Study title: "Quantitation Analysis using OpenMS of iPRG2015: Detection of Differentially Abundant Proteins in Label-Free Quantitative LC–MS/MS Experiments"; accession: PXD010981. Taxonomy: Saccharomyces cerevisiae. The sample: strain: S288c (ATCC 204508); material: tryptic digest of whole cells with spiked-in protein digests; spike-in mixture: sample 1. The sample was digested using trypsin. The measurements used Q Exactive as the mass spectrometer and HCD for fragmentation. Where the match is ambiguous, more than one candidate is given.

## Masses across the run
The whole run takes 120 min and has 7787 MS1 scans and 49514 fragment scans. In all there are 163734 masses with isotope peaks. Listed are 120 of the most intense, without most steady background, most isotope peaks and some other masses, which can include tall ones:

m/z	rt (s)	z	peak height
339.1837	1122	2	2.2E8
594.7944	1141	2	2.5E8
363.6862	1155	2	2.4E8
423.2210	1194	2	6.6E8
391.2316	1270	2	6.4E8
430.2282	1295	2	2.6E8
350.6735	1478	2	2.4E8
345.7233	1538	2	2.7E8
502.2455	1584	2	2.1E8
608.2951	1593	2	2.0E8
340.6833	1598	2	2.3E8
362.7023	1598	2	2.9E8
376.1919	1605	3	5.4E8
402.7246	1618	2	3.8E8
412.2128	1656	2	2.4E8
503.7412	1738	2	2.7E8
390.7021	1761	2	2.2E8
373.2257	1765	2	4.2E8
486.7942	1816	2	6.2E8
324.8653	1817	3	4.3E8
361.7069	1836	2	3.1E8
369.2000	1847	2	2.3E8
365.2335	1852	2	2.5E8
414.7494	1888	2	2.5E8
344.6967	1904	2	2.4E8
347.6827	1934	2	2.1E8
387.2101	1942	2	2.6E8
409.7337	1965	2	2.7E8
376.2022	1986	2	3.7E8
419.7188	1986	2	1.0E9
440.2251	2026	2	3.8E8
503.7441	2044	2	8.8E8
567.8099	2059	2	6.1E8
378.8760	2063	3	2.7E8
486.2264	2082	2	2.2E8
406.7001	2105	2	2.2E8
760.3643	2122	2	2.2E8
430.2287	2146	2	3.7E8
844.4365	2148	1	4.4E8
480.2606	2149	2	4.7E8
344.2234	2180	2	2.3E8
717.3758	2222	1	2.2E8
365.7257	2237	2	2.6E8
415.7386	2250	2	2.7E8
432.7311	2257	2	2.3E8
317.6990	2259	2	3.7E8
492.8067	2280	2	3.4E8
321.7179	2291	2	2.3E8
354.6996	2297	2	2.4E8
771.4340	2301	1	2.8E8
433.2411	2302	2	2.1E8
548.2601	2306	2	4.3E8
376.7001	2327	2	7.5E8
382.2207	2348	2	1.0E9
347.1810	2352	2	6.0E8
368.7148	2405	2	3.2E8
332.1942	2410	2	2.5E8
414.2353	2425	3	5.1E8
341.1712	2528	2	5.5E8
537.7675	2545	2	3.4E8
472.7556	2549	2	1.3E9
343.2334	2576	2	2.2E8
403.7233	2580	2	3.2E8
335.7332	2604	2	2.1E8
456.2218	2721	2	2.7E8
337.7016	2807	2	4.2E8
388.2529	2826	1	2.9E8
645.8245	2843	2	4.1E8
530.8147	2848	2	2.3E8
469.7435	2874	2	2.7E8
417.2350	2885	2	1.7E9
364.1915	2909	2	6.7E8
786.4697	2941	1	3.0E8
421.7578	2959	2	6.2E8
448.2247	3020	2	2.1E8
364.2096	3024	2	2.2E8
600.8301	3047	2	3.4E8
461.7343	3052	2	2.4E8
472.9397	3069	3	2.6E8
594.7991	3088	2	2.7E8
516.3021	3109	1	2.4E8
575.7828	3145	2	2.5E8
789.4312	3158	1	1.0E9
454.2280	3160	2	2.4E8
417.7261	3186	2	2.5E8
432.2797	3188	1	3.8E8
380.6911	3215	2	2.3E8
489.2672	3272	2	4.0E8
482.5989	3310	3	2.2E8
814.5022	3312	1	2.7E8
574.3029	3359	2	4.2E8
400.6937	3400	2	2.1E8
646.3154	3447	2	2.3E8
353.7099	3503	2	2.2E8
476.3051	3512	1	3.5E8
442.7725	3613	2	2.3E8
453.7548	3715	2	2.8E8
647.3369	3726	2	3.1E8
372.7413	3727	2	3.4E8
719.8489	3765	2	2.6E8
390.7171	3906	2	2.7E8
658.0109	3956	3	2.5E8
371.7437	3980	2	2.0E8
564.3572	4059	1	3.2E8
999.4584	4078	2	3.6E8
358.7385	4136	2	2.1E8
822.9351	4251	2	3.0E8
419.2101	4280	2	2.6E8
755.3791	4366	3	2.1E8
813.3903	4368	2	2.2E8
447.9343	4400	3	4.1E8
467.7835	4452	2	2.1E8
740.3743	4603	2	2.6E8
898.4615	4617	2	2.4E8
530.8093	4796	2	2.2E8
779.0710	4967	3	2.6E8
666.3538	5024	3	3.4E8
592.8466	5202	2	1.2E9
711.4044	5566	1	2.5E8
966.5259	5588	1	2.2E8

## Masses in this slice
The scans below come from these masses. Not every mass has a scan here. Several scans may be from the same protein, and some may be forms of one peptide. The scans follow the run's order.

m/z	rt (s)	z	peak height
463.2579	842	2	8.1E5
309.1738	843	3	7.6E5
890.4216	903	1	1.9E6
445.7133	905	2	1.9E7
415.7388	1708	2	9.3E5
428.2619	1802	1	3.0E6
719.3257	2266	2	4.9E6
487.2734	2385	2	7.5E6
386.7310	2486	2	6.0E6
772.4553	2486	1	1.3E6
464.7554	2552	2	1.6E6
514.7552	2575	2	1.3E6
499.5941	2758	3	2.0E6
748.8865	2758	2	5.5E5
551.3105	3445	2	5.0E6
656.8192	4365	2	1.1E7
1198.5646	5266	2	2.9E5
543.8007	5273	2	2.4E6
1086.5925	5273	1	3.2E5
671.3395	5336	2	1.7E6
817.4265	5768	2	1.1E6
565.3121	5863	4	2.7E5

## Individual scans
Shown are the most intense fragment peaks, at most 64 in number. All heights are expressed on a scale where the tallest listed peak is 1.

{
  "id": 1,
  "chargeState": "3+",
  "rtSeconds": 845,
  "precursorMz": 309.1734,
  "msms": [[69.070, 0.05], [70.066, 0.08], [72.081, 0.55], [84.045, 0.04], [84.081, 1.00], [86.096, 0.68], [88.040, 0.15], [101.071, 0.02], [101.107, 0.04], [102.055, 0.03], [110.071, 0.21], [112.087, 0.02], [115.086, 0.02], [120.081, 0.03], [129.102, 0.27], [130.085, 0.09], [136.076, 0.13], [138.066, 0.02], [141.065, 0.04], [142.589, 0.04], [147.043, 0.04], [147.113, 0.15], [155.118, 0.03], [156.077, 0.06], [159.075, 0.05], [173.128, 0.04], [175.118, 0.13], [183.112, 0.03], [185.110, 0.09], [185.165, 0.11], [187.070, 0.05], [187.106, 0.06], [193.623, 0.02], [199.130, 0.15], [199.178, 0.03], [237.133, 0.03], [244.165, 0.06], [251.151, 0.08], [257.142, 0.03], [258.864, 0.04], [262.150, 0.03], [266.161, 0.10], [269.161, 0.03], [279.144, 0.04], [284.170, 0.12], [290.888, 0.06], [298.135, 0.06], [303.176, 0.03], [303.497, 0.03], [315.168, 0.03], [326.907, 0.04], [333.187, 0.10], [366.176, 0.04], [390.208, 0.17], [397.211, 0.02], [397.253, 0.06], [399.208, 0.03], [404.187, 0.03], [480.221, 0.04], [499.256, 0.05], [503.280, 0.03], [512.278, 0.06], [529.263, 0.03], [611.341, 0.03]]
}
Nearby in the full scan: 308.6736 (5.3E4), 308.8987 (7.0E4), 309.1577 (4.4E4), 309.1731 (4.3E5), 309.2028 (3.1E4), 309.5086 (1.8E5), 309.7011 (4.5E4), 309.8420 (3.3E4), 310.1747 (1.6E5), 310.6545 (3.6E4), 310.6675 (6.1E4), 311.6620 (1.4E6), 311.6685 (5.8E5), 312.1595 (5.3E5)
Candidate sequences:
  KADVDLHK, probability 99%
Ion assignments: 147.11 y1 | 284.17 y2 | 142.59 y2^2 | 397.25 y3 | 199.13 y3^2 | 512.28 y4 | 611.34 y5 | 399.21 y7^2 | 315.17 b3 | 529.26 b5 | 390.21 b7^2 | 129.10 y1-H2O | 130.09 y1-NH3 | 266.16 y2-H2O | 183.11 b2-NH3 | 298.14 b3-NH3 | 397.21 b4-NH3 | 101.11 a1 | 303.18 precursor-H2O^3 | 303.50 precursor-NH3^3 | 159.08 int AD-CO | 187.07 int AD | 251.15 int LH | 366.18 int DLH | 72.08 immonium V | 84.08 immonium K-NH3 | 86.10 immonium L/I | 88.04 immonium D | 110.07 immonium H

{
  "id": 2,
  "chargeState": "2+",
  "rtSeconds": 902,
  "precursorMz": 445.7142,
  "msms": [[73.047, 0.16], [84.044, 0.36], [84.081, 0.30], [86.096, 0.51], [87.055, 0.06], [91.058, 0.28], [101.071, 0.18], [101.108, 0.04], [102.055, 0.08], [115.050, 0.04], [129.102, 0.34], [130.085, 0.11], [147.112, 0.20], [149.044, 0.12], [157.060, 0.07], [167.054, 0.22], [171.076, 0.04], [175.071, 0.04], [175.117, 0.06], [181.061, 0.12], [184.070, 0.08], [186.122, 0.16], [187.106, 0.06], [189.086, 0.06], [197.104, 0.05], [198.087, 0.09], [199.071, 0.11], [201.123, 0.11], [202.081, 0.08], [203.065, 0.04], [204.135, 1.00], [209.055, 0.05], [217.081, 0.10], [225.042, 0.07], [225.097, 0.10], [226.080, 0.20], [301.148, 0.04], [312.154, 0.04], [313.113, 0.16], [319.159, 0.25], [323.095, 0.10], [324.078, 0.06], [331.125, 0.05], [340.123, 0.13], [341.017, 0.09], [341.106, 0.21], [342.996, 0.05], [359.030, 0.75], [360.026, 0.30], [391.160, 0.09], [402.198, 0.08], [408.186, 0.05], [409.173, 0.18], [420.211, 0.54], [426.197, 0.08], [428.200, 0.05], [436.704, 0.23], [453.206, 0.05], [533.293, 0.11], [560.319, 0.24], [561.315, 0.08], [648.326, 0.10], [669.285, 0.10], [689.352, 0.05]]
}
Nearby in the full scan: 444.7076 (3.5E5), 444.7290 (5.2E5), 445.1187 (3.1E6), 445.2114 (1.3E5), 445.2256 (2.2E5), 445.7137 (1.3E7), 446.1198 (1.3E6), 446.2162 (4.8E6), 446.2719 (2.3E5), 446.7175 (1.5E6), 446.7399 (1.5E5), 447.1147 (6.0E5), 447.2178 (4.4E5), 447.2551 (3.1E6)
Candidate sequences:
  QNDITDGK, probability 99%
Ion assignments: 147.11 y1 | 204.14 y2 | 319.16 y3 | 420.21 y4 | 533.29 y5 | 648.33 y6 | 129.10 y1-H2O | 130.09 y1-NH3 | 186.12 y2-H2O | 187.11 y2-NH3 | 301.15 y3-H2O | 402.20 y4-H2O | 225.10 b2-H2O | 226.08 b2-NH3 | 340.12 b3-H2O | 341.11 b3-NH3 | 453.21 b4-H2O | 669.29 b6-H2O | 101.07 a1 | 436.70 precursor-H2O^2 | 189.09 int TD-CO | 199.07 int TD-H2O | 217.08 int TD | 84.04 immonium Q-NH3 | 84.08 immonium K-NH3 | 86.10 immonium L/I | 87.06 immonium N | 101.11 immonium K

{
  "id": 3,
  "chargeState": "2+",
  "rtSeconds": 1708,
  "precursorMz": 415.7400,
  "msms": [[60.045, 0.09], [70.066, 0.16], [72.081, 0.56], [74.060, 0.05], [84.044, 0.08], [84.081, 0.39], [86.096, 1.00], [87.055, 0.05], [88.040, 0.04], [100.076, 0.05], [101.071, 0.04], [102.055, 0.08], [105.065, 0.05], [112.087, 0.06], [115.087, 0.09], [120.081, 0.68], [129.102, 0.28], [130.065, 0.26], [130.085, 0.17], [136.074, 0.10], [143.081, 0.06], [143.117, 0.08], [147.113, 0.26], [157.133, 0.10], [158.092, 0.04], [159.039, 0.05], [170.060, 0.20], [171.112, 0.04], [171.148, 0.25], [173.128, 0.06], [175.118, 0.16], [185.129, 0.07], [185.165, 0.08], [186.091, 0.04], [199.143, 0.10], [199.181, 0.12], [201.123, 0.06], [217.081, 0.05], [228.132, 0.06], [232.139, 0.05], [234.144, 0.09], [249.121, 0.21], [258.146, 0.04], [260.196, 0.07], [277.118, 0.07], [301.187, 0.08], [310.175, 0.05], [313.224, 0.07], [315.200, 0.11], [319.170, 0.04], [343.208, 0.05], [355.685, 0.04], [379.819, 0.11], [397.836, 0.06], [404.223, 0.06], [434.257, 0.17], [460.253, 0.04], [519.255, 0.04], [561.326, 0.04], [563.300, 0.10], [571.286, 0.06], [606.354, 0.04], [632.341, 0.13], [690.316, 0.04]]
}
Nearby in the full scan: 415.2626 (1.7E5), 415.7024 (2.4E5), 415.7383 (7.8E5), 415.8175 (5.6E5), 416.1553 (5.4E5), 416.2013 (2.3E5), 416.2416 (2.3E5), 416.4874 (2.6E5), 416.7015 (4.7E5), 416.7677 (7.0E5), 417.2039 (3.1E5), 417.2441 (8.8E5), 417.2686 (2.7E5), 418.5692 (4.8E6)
Candidate sequences:
  VVLDQTR, probability 95%
Ion assignments: 175.12 y1 | 404.22 y3 | 519.26 y4 | 632.34 y5 | 199.14 b2 | 158.09 y1-NH3 | 171.15 a2 | 72.08 immonium V | 74.06 immonium T | 84.04 immonium Q-NH3 | 86.10 immonium L/I | 88.04 immonium D | 101.07 immonium Q | 112.09 immonium R-NH3

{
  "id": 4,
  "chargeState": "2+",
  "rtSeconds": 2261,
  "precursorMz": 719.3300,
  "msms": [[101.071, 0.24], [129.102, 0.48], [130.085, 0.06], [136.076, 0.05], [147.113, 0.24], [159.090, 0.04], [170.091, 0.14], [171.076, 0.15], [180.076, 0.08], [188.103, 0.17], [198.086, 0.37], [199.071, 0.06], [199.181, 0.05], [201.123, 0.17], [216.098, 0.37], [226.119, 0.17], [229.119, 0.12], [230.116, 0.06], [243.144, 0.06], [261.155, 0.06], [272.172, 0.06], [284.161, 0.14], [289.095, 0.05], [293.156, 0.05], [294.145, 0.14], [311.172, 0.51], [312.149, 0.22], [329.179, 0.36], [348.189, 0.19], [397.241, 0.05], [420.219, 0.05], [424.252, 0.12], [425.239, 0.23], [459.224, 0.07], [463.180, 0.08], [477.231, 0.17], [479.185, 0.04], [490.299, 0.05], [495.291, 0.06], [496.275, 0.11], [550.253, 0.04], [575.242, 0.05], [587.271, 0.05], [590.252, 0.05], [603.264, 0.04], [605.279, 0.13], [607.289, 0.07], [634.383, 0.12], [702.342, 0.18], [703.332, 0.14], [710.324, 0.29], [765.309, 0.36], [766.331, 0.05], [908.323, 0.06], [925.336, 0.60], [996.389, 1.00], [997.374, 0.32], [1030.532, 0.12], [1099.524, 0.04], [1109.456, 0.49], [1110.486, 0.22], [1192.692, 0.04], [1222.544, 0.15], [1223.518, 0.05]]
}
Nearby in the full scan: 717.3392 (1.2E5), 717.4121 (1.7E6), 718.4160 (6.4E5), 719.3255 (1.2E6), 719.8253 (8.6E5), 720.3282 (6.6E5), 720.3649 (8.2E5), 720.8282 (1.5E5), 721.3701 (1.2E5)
Candidate sequences:
  QSILAC[Carbamidomethyl]C[Carbamidomethyl]QESNK, probability 90%
Ion assignments: 147.11 y1 | 261.16 y2 | 348.19 y3 | 477.23 y4 | 605.28 y5 | 765.31 y6 | 925.34 y7 | 463.18 y7^2 | 996.39 y8 | 1109.46 y9 | 1222.54 y10 | 216.10 b2 | 329.18 b3 | 129.10 y1-H2O | 130.09 y1-NH3 | 243.14 y2-H2O | 459.22 y4-H2O | 587.27 y5-H2O | 908.32 y7-NH3 | 603.26 y10-NH3^2 | 198.09 b2-H2O | 199.07 b2-NH3 | 311.17 b3-H2O | 424.25 b4-H2O | 425.24 b4-NH3 | 495.29 b5-H2O | 496.28 b5-NH3 | 101.07 a1 | 188.10 a2 | 710.32 precursor-H2O^2 | 201.12 int SI | 289.10 int C[Carbamidomethyl]Q

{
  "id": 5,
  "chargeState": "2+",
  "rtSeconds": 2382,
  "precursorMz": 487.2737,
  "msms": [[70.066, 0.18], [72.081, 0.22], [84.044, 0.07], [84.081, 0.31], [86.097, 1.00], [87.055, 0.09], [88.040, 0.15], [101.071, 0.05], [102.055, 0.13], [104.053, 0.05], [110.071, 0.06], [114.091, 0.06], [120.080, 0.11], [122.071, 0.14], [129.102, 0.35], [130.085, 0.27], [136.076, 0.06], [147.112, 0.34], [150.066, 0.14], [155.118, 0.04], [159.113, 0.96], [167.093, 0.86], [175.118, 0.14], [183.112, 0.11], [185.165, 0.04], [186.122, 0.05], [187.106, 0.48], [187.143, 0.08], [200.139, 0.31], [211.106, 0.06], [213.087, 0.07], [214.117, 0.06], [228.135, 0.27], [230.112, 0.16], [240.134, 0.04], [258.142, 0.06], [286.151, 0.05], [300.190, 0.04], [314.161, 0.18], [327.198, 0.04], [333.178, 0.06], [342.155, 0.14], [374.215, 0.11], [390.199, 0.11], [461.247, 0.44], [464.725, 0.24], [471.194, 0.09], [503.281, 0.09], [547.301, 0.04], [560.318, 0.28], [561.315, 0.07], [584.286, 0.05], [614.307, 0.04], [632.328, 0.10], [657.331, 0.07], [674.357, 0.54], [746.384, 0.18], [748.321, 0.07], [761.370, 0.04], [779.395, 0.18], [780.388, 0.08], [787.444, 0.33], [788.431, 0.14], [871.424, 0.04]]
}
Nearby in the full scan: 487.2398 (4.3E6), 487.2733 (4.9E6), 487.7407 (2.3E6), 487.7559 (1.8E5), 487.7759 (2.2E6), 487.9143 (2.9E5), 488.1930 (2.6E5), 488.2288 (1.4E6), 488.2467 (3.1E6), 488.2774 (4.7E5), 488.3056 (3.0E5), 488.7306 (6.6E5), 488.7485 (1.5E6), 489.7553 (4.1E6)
Candidate sequences:
  SVQRLNEK, probability 90%
Ion assignments: 147.11 y1 | 390.20 y3 | 503.28 y4 | 787.44 y6 | 187.11 b2 | 129.10 y1-H2O | 130.09 y1-NH3 | 258.14 y2-H2O | 159.11 a2 | 72.08 immonium V | 84.04 immonium E-H2O | 84.08 immonium K-NH3 | 86.10 immonium L/I | 87.06 immonium N | 101.07 immonium Q | 102.06 immonium E

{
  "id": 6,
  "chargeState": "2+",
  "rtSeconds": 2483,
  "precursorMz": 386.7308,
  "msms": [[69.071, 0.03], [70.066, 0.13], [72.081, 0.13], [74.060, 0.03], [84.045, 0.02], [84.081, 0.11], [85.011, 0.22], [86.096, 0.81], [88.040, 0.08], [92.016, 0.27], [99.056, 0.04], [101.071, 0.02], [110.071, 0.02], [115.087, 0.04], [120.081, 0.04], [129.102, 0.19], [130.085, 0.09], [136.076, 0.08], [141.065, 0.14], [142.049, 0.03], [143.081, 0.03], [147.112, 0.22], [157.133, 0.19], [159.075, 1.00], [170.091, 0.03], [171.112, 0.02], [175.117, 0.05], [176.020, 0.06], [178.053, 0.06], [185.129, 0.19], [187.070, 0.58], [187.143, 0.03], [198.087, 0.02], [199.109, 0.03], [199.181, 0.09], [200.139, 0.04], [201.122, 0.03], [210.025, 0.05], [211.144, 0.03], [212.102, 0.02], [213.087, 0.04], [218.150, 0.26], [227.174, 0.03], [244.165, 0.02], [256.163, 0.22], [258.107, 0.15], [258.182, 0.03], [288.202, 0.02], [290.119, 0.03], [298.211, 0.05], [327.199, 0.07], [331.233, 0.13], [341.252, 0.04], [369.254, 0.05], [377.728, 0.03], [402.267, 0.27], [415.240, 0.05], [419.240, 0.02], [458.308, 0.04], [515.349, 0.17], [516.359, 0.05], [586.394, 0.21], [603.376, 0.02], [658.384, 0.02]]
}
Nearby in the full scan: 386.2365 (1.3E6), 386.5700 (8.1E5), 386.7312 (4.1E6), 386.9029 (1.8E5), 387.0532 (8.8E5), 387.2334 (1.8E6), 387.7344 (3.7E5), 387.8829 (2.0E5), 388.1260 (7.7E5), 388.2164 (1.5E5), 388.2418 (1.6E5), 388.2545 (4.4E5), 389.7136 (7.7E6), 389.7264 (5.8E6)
Candidate sequences:
  DAAIALAK, probability 99%
Ion assignments: 147.11 y1 | 218.15 y2 | 331.23 y3 | 402.27 y4 | 515.35 y5 | 258.18 y5^2 | 586.39 y6 | 187.07 b2 | 258.11 b3 | 129.10 y1-H2O | 130.09 y1-NH3 | 200.14 y2-H2O | 201.12 y2-NH3 | 88.04 a1 | 159.08 a2 | 377.73 precursor-H2O^2 | 115.09 int AA-CO | 143.08 int AA | 157.13 int AI-CO | 185.13 int AI | 256.16 int AAI | 298.21 int IAL | 327.20 int AAIA | 84.08 immonium K-NH3 | 86.10 immonium L/I

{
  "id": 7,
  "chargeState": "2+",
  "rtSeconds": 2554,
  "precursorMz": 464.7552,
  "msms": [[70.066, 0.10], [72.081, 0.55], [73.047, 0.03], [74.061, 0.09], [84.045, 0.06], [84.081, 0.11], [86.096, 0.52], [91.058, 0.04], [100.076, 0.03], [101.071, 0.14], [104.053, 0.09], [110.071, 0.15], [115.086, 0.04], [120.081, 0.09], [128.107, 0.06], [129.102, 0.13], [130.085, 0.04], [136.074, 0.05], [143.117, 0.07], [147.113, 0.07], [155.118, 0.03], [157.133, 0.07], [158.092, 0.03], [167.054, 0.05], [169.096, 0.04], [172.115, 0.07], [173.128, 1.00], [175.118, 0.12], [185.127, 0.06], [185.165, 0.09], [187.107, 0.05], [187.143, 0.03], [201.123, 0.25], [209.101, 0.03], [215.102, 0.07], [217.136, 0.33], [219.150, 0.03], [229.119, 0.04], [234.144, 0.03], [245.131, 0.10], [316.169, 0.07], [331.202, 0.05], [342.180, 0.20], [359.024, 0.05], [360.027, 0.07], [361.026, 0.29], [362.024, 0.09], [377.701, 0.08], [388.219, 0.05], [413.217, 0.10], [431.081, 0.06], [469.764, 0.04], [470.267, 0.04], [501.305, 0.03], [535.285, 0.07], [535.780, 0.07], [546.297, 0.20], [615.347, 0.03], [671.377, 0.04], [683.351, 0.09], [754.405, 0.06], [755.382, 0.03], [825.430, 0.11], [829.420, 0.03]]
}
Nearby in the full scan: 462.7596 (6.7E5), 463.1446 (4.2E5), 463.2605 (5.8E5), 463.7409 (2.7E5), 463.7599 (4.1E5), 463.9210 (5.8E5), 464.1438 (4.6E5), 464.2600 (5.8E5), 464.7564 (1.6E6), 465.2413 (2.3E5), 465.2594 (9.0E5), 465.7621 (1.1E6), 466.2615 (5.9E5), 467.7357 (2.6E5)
Candidate sequences:
  VDVNLGPSK, probability 99%
Ion assignments: 147.11 y1 | 234.14 y2 | 331.20 y3 | 388.22 y4 | 501.31 y5 | 615.35 y6 | 215.10 b2 | 129.10 y1-H2O | 130.09 y1-NH3 | 187.11 a2 | 70.07 immonium P | 72.08 immonium V | 84.08 immonium K-NH3 | 86.10 immonium L/I

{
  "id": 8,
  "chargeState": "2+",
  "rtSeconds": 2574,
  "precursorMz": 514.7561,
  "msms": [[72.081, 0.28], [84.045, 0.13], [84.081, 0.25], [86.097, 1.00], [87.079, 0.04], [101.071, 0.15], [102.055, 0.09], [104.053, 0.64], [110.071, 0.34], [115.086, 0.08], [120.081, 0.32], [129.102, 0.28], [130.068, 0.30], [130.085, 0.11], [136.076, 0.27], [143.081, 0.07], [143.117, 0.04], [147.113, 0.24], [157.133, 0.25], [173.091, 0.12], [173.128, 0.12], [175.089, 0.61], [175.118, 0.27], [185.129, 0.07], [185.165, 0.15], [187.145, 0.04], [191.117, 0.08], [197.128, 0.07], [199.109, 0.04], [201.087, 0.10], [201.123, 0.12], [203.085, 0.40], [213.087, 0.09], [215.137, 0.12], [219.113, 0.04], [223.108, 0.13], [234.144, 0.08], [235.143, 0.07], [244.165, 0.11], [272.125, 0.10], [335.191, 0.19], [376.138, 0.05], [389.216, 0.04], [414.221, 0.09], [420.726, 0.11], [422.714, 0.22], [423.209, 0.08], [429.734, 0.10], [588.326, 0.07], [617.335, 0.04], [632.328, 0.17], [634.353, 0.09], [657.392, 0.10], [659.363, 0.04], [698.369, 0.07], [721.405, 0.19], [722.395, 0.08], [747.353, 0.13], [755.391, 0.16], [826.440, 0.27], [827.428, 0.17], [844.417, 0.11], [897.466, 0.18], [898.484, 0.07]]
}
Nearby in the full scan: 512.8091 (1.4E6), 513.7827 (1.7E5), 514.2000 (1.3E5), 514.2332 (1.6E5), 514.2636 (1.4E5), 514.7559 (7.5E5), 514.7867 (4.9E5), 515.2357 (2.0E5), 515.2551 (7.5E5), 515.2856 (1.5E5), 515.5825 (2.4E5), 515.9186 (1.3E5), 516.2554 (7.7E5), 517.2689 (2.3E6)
Candidate sequences:
  MAAGSYLTSK, probability 99%
Ion assignments: 147.11 y1 | 234.14 y2 | 335.19 y3 | 698.37 y6 | 755.39 y7 | 826.44 y8 | 897.47 y9 | 203.09 b2 | 129.10 y1-H2O | 130.09 y1-NH3 | 175.09 a2 | 84.08 immonium K-NH3 | 86.10 immonium L/I | 104.05 immonium M | 136.08 immonium Y

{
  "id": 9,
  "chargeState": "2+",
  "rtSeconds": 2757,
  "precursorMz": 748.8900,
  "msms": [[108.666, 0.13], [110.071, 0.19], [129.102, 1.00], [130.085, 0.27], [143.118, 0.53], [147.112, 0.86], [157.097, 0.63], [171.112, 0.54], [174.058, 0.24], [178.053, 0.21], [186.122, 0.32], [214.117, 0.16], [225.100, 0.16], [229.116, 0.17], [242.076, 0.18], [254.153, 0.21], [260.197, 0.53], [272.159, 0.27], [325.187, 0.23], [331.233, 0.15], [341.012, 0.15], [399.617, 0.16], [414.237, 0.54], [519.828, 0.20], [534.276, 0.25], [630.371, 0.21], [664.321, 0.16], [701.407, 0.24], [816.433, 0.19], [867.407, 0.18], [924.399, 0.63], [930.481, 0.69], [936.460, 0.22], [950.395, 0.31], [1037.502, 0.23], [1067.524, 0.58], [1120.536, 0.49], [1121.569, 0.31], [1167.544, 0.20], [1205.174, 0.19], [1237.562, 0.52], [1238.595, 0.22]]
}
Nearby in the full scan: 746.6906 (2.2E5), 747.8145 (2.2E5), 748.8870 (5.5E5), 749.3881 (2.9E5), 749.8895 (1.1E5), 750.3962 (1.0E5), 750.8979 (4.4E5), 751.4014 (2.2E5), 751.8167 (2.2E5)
Candidate sequences:
  GITASHNDAGIEAIK, probability 99%
Ion assignments: 147.11 y1 | 260.20 y2 | 331.23 y3 | 630.37 y6 | 701.41 y7 | 816.43 y8 | 930.48 y9 | 534.28 y10^2 | 171.11 b2 | 272.16 b3 | 867.41 b9 | 924.40 b10 | 1037.50 b11 | 1237.56 b13 | 129.10 y1-H2O | 130.09 y1-NH3 | 254.15 b3-H2O | 325.19 b4-H2O | 143.12 a2 | 110.07 immonium H

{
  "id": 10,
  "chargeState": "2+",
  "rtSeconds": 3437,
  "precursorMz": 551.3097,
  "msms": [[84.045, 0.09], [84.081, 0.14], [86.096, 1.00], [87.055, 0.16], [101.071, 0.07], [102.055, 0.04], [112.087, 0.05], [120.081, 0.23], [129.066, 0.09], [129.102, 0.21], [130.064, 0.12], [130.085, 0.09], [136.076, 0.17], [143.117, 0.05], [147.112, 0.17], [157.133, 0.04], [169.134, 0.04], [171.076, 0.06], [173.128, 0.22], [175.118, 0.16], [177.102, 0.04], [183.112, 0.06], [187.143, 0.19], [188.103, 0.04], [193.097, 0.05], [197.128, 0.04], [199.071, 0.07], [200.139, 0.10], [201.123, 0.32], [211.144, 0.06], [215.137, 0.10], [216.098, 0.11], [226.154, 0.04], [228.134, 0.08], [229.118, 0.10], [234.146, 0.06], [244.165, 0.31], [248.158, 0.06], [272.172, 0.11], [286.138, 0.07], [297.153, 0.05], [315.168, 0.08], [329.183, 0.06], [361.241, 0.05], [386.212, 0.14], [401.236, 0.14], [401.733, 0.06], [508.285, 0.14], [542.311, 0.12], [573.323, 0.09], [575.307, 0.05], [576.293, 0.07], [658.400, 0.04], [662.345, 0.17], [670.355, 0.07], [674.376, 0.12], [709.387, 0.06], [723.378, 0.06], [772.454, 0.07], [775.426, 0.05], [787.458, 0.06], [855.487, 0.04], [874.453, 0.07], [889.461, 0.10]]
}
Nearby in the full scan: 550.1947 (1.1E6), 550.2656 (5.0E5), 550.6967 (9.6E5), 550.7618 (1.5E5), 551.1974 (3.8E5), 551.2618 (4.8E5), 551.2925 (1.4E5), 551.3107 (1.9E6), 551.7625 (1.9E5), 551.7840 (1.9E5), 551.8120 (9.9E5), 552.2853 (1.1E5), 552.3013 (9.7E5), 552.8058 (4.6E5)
Candidate sequences:
  LSNLTESIPK, probability 99%
Ion assignments: 147.11 y1 | 244.17 y2 | 573.32 y5 | 674.38 y6 | 787.46 y7 | 201.12 b2 | 315.17 b3 | 129.10 y1-H2O | 130.09 y1-NH3 | 226.15 y2-H2O | 183.11 b2-H2O | 297.15 b3-H2O | 173.13 a2 | 329.18 int NLT | 84.05 immonium E-H2O | 84.08 immonium K-NH3 | 86.10 immonium L/I | 87.06 immonium N | 102.06 immonium E

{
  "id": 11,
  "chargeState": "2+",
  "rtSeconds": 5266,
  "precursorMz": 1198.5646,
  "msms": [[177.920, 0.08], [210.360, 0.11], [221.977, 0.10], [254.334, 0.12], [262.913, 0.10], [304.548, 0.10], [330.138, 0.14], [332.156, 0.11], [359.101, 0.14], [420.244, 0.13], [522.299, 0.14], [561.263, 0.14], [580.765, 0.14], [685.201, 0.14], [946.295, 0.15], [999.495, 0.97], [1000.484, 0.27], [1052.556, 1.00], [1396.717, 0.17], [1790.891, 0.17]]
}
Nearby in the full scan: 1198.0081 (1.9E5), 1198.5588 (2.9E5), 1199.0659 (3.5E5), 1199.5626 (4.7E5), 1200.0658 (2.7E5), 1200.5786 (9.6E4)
Candidate sequences:
  IGSNAYC[Carbamidomethyl]FSAC[Carbamidomethyl]LPAYTVTSVSK, probability 60%
Ion assignments: 420.24 y4 | 1052.56 y10 | 1396.72 y13 | 330.14 int GSNA

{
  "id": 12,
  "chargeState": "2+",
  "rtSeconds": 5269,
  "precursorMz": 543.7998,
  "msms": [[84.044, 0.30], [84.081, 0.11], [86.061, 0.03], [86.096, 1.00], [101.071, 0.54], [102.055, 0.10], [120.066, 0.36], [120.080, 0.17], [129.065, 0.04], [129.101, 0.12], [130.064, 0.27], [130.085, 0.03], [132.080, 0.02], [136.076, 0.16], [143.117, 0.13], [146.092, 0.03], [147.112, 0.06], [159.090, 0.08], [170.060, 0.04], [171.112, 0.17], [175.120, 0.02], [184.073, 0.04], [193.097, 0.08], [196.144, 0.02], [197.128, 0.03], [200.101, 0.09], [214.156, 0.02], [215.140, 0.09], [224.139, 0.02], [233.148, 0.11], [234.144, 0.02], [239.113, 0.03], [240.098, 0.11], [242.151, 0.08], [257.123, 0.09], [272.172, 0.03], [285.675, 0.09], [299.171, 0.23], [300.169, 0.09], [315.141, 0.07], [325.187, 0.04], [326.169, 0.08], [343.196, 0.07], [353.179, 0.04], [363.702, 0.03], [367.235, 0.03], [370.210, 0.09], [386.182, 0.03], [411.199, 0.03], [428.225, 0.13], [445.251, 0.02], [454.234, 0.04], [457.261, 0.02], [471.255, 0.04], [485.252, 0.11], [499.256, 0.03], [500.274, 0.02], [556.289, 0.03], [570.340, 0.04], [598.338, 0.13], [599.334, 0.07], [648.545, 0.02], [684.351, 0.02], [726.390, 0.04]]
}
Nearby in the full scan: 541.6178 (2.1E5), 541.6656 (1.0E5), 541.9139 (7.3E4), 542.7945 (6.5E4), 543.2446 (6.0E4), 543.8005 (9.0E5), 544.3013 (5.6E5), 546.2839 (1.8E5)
Candidate sequences:
  VAQWLQQLT, probability 99%
Ion assignments: 120.07 y1 | 233.15 y2 | 171.11 b2 | 299.17 b3 | 485.25 b4 | 598.34 b5 | 726.39 b6 | 102.06 y1-H2O | 215.14 y2-H2O | 343.20 y3-H2O | 471.26 y4-H2O | 143.12 a2 | 570.34 a5 | 200.10 int AQ | 214.16 int LQ-CO | 242.15 int LQ | 257.12 int QQ | 300.17 int WL | 370.21 int LQQ | 386.18 int AQW | 428.23 int QWL | 556.29 int QWLQ | 84.04 immonium Q-NH3 | 86.10 immonium L/I | 101.07 immonium Q | 159.09 immonium W

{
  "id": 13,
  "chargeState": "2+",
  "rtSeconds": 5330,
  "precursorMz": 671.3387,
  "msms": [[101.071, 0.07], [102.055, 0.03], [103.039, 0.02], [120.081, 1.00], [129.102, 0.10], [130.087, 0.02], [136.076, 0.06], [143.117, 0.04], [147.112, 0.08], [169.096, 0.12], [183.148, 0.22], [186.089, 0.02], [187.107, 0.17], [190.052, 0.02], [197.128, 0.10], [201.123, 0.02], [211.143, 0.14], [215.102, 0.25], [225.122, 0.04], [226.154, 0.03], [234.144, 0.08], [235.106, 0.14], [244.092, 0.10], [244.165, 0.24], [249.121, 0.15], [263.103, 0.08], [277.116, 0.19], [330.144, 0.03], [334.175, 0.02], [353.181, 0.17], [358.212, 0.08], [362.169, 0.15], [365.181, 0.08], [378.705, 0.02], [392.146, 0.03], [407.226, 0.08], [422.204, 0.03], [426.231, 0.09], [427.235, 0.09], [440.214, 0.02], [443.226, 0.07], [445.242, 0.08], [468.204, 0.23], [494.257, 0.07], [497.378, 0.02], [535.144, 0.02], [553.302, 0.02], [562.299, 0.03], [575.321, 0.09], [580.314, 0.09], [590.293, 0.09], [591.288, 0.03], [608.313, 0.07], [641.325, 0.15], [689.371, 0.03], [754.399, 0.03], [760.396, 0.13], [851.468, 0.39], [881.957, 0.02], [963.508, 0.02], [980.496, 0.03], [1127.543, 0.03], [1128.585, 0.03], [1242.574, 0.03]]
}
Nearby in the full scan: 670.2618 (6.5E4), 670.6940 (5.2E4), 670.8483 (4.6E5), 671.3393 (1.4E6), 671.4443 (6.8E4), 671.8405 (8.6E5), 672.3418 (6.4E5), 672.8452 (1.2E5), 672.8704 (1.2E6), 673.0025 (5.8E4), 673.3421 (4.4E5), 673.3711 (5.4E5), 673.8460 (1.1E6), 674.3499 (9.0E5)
Candidate sequences:
  VDFEPIFSYPK, probability 99%
Ion assignments: 147.11 y1 | 244.17 y2 | 407.23 y3 | 494.26 y4 | 641.33 y5 | 754.40 y6 | 851.47 y7 | 426.23 y7^2 | 980.50 y8 | 1242.57 y10 | 215.10 b2 | 362.17 b3 | 129.10 y1-H2O | 130.09 y1-NH3 | 226.15 y2-H2O | 187.11 a2 | 334.18 a3 | 183.15 int PI-CO | 211.14 int PI | 235.11 int FS | 249.12 int FE-CO | 263.10 int DF | 277.12 int FE | 358.21 int PIF | 392.15 int DFE | 445.24 int PIFS | 102.06 immonium E | 120.08 immonium F | 136.08 immonium Y

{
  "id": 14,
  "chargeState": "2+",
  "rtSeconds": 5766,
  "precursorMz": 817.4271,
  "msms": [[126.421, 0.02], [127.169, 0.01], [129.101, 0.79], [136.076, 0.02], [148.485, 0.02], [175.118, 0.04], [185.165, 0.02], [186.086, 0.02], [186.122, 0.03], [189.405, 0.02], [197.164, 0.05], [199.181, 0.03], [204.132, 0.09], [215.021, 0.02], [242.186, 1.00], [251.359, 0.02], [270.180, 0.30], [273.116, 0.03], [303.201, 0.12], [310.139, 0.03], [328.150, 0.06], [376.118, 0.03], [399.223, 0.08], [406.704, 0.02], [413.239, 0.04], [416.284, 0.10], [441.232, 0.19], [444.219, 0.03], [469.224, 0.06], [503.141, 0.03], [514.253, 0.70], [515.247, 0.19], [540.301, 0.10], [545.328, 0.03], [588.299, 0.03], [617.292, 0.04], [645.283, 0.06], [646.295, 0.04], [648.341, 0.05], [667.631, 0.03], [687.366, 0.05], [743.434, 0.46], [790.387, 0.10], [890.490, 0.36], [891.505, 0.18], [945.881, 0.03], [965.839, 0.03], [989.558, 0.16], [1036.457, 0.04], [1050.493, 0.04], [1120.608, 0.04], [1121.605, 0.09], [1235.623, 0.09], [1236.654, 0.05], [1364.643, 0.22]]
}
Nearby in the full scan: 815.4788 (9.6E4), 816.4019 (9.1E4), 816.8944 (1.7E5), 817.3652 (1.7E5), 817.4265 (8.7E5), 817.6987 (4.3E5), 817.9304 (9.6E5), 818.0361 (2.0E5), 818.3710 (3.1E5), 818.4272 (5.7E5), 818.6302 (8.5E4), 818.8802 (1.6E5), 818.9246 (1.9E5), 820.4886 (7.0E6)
Candidate sequences:
  [Carbamidomethyl]-VLEDMVFPTEIVGK, probability 75%
Ion assignments: 204.13 y2 | 303.20 y3 | 416.28 y4 | 545.33 y5 | 743.43 y7 | 890.49 y8 | 989.56 y9 | 1120.61 y10 | 1235.62 y11 | 270.18 b2 | 399.22 b3 | 514.25 b4 | 645.28 b5 | 186.12 y2-H2O | 129.10 a1 | 242.19 a2 | 617.29 a5 | 310.14 int PTE-H2O | 328.15 int PTE | 376.12 int EDM | 441.23 int PTEI | 540.30 int PTEIV

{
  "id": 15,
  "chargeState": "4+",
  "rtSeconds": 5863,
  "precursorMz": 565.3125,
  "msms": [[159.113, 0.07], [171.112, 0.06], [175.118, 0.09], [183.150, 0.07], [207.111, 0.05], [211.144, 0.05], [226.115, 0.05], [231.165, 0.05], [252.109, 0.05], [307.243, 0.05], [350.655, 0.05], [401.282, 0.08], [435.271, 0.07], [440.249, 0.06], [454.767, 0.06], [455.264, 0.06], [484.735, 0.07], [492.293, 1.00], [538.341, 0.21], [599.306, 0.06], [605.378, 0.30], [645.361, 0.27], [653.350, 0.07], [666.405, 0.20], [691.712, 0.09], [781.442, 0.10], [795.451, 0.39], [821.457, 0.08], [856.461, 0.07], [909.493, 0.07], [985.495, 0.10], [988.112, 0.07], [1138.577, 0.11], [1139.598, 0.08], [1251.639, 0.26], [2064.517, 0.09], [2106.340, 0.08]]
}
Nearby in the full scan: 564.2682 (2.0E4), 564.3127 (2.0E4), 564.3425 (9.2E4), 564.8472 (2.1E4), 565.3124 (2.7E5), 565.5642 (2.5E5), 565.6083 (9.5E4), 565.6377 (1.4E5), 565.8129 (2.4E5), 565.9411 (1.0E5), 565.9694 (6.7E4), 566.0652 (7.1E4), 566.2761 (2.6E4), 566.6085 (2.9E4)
Candidate sequences:
  VSFINHPLVLDDIEQHIIR, probability 90%
Ion assignments: 175.12 y1 | 401.28 y3 | 538.34 y4 | 666.41 y5 | 795.45 y6 | 454.77 y7^2 | 1138.58 y9 | 159.11 a2 | 492.29 int QHII | 653.35 int PLVLDD | 455.26 y7^2 iso1

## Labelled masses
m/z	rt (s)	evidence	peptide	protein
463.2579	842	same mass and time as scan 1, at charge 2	KADVDLHK	RPS18A
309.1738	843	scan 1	KADVDLHK	RPS18A
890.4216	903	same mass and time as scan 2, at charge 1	QNDITDGK	RPS18A
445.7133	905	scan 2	QNDITDGK	RPS18A
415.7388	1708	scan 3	VVLDQTR	COG3
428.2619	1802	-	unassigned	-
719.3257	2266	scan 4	QSILAC[Carbamidomethyl]C[Carbamidomethyl]QESNK	LCB1
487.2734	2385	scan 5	SVQRLNEK	RKR1
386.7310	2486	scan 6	DAAIALAK	GGA2
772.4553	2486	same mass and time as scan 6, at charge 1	DAAIALAK	GGA2
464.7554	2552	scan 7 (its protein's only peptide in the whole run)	VDVNLGPSK	FHL1 (rests on one peptide)
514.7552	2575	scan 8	MAAGSYLTSK	WHI2
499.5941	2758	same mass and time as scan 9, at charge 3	GITASHNDAGIEAIK	RCL1
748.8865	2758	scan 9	GITASHNDAGIEAIK	RCL1
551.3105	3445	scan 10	LSNLTESIPK	COG3
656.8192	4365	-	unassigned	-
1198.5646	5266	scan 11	IGSNAYC[Carbamidomethyl]FSAC[Carbamidomethyl]LPAYTVTSVSK (uncertain)	LCB1, if the peptide is right
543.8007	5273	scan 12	VAQWLQQLT	FSH2
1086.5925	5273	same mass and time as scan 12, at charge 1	VAQWLQQLT	FSH2
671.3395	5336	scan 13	VDFEPIFSYPK	NPY1
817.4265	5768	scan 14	[Carbamidomethyl]-VLEDMVFPTEIVGK (uncertain)	RPS7B, if the peptide is right
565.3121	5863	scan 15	VSFINHPLVLDDIEQHIIR	EGH1

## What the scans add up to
- Scans 1 and 2: 2 peptides of Small ribosomal subunit protein uS13A (RPS18A, P0CX55). These scans cover residues 49-56 and 89-96 of its 146 residues.
- Scans 3 and 10: 2 peptides of Conserved oligomeric Golgi complex subunit 3 (COG3, P40094). These scans cover residues 99-105 and 142-151 of its 801 residues.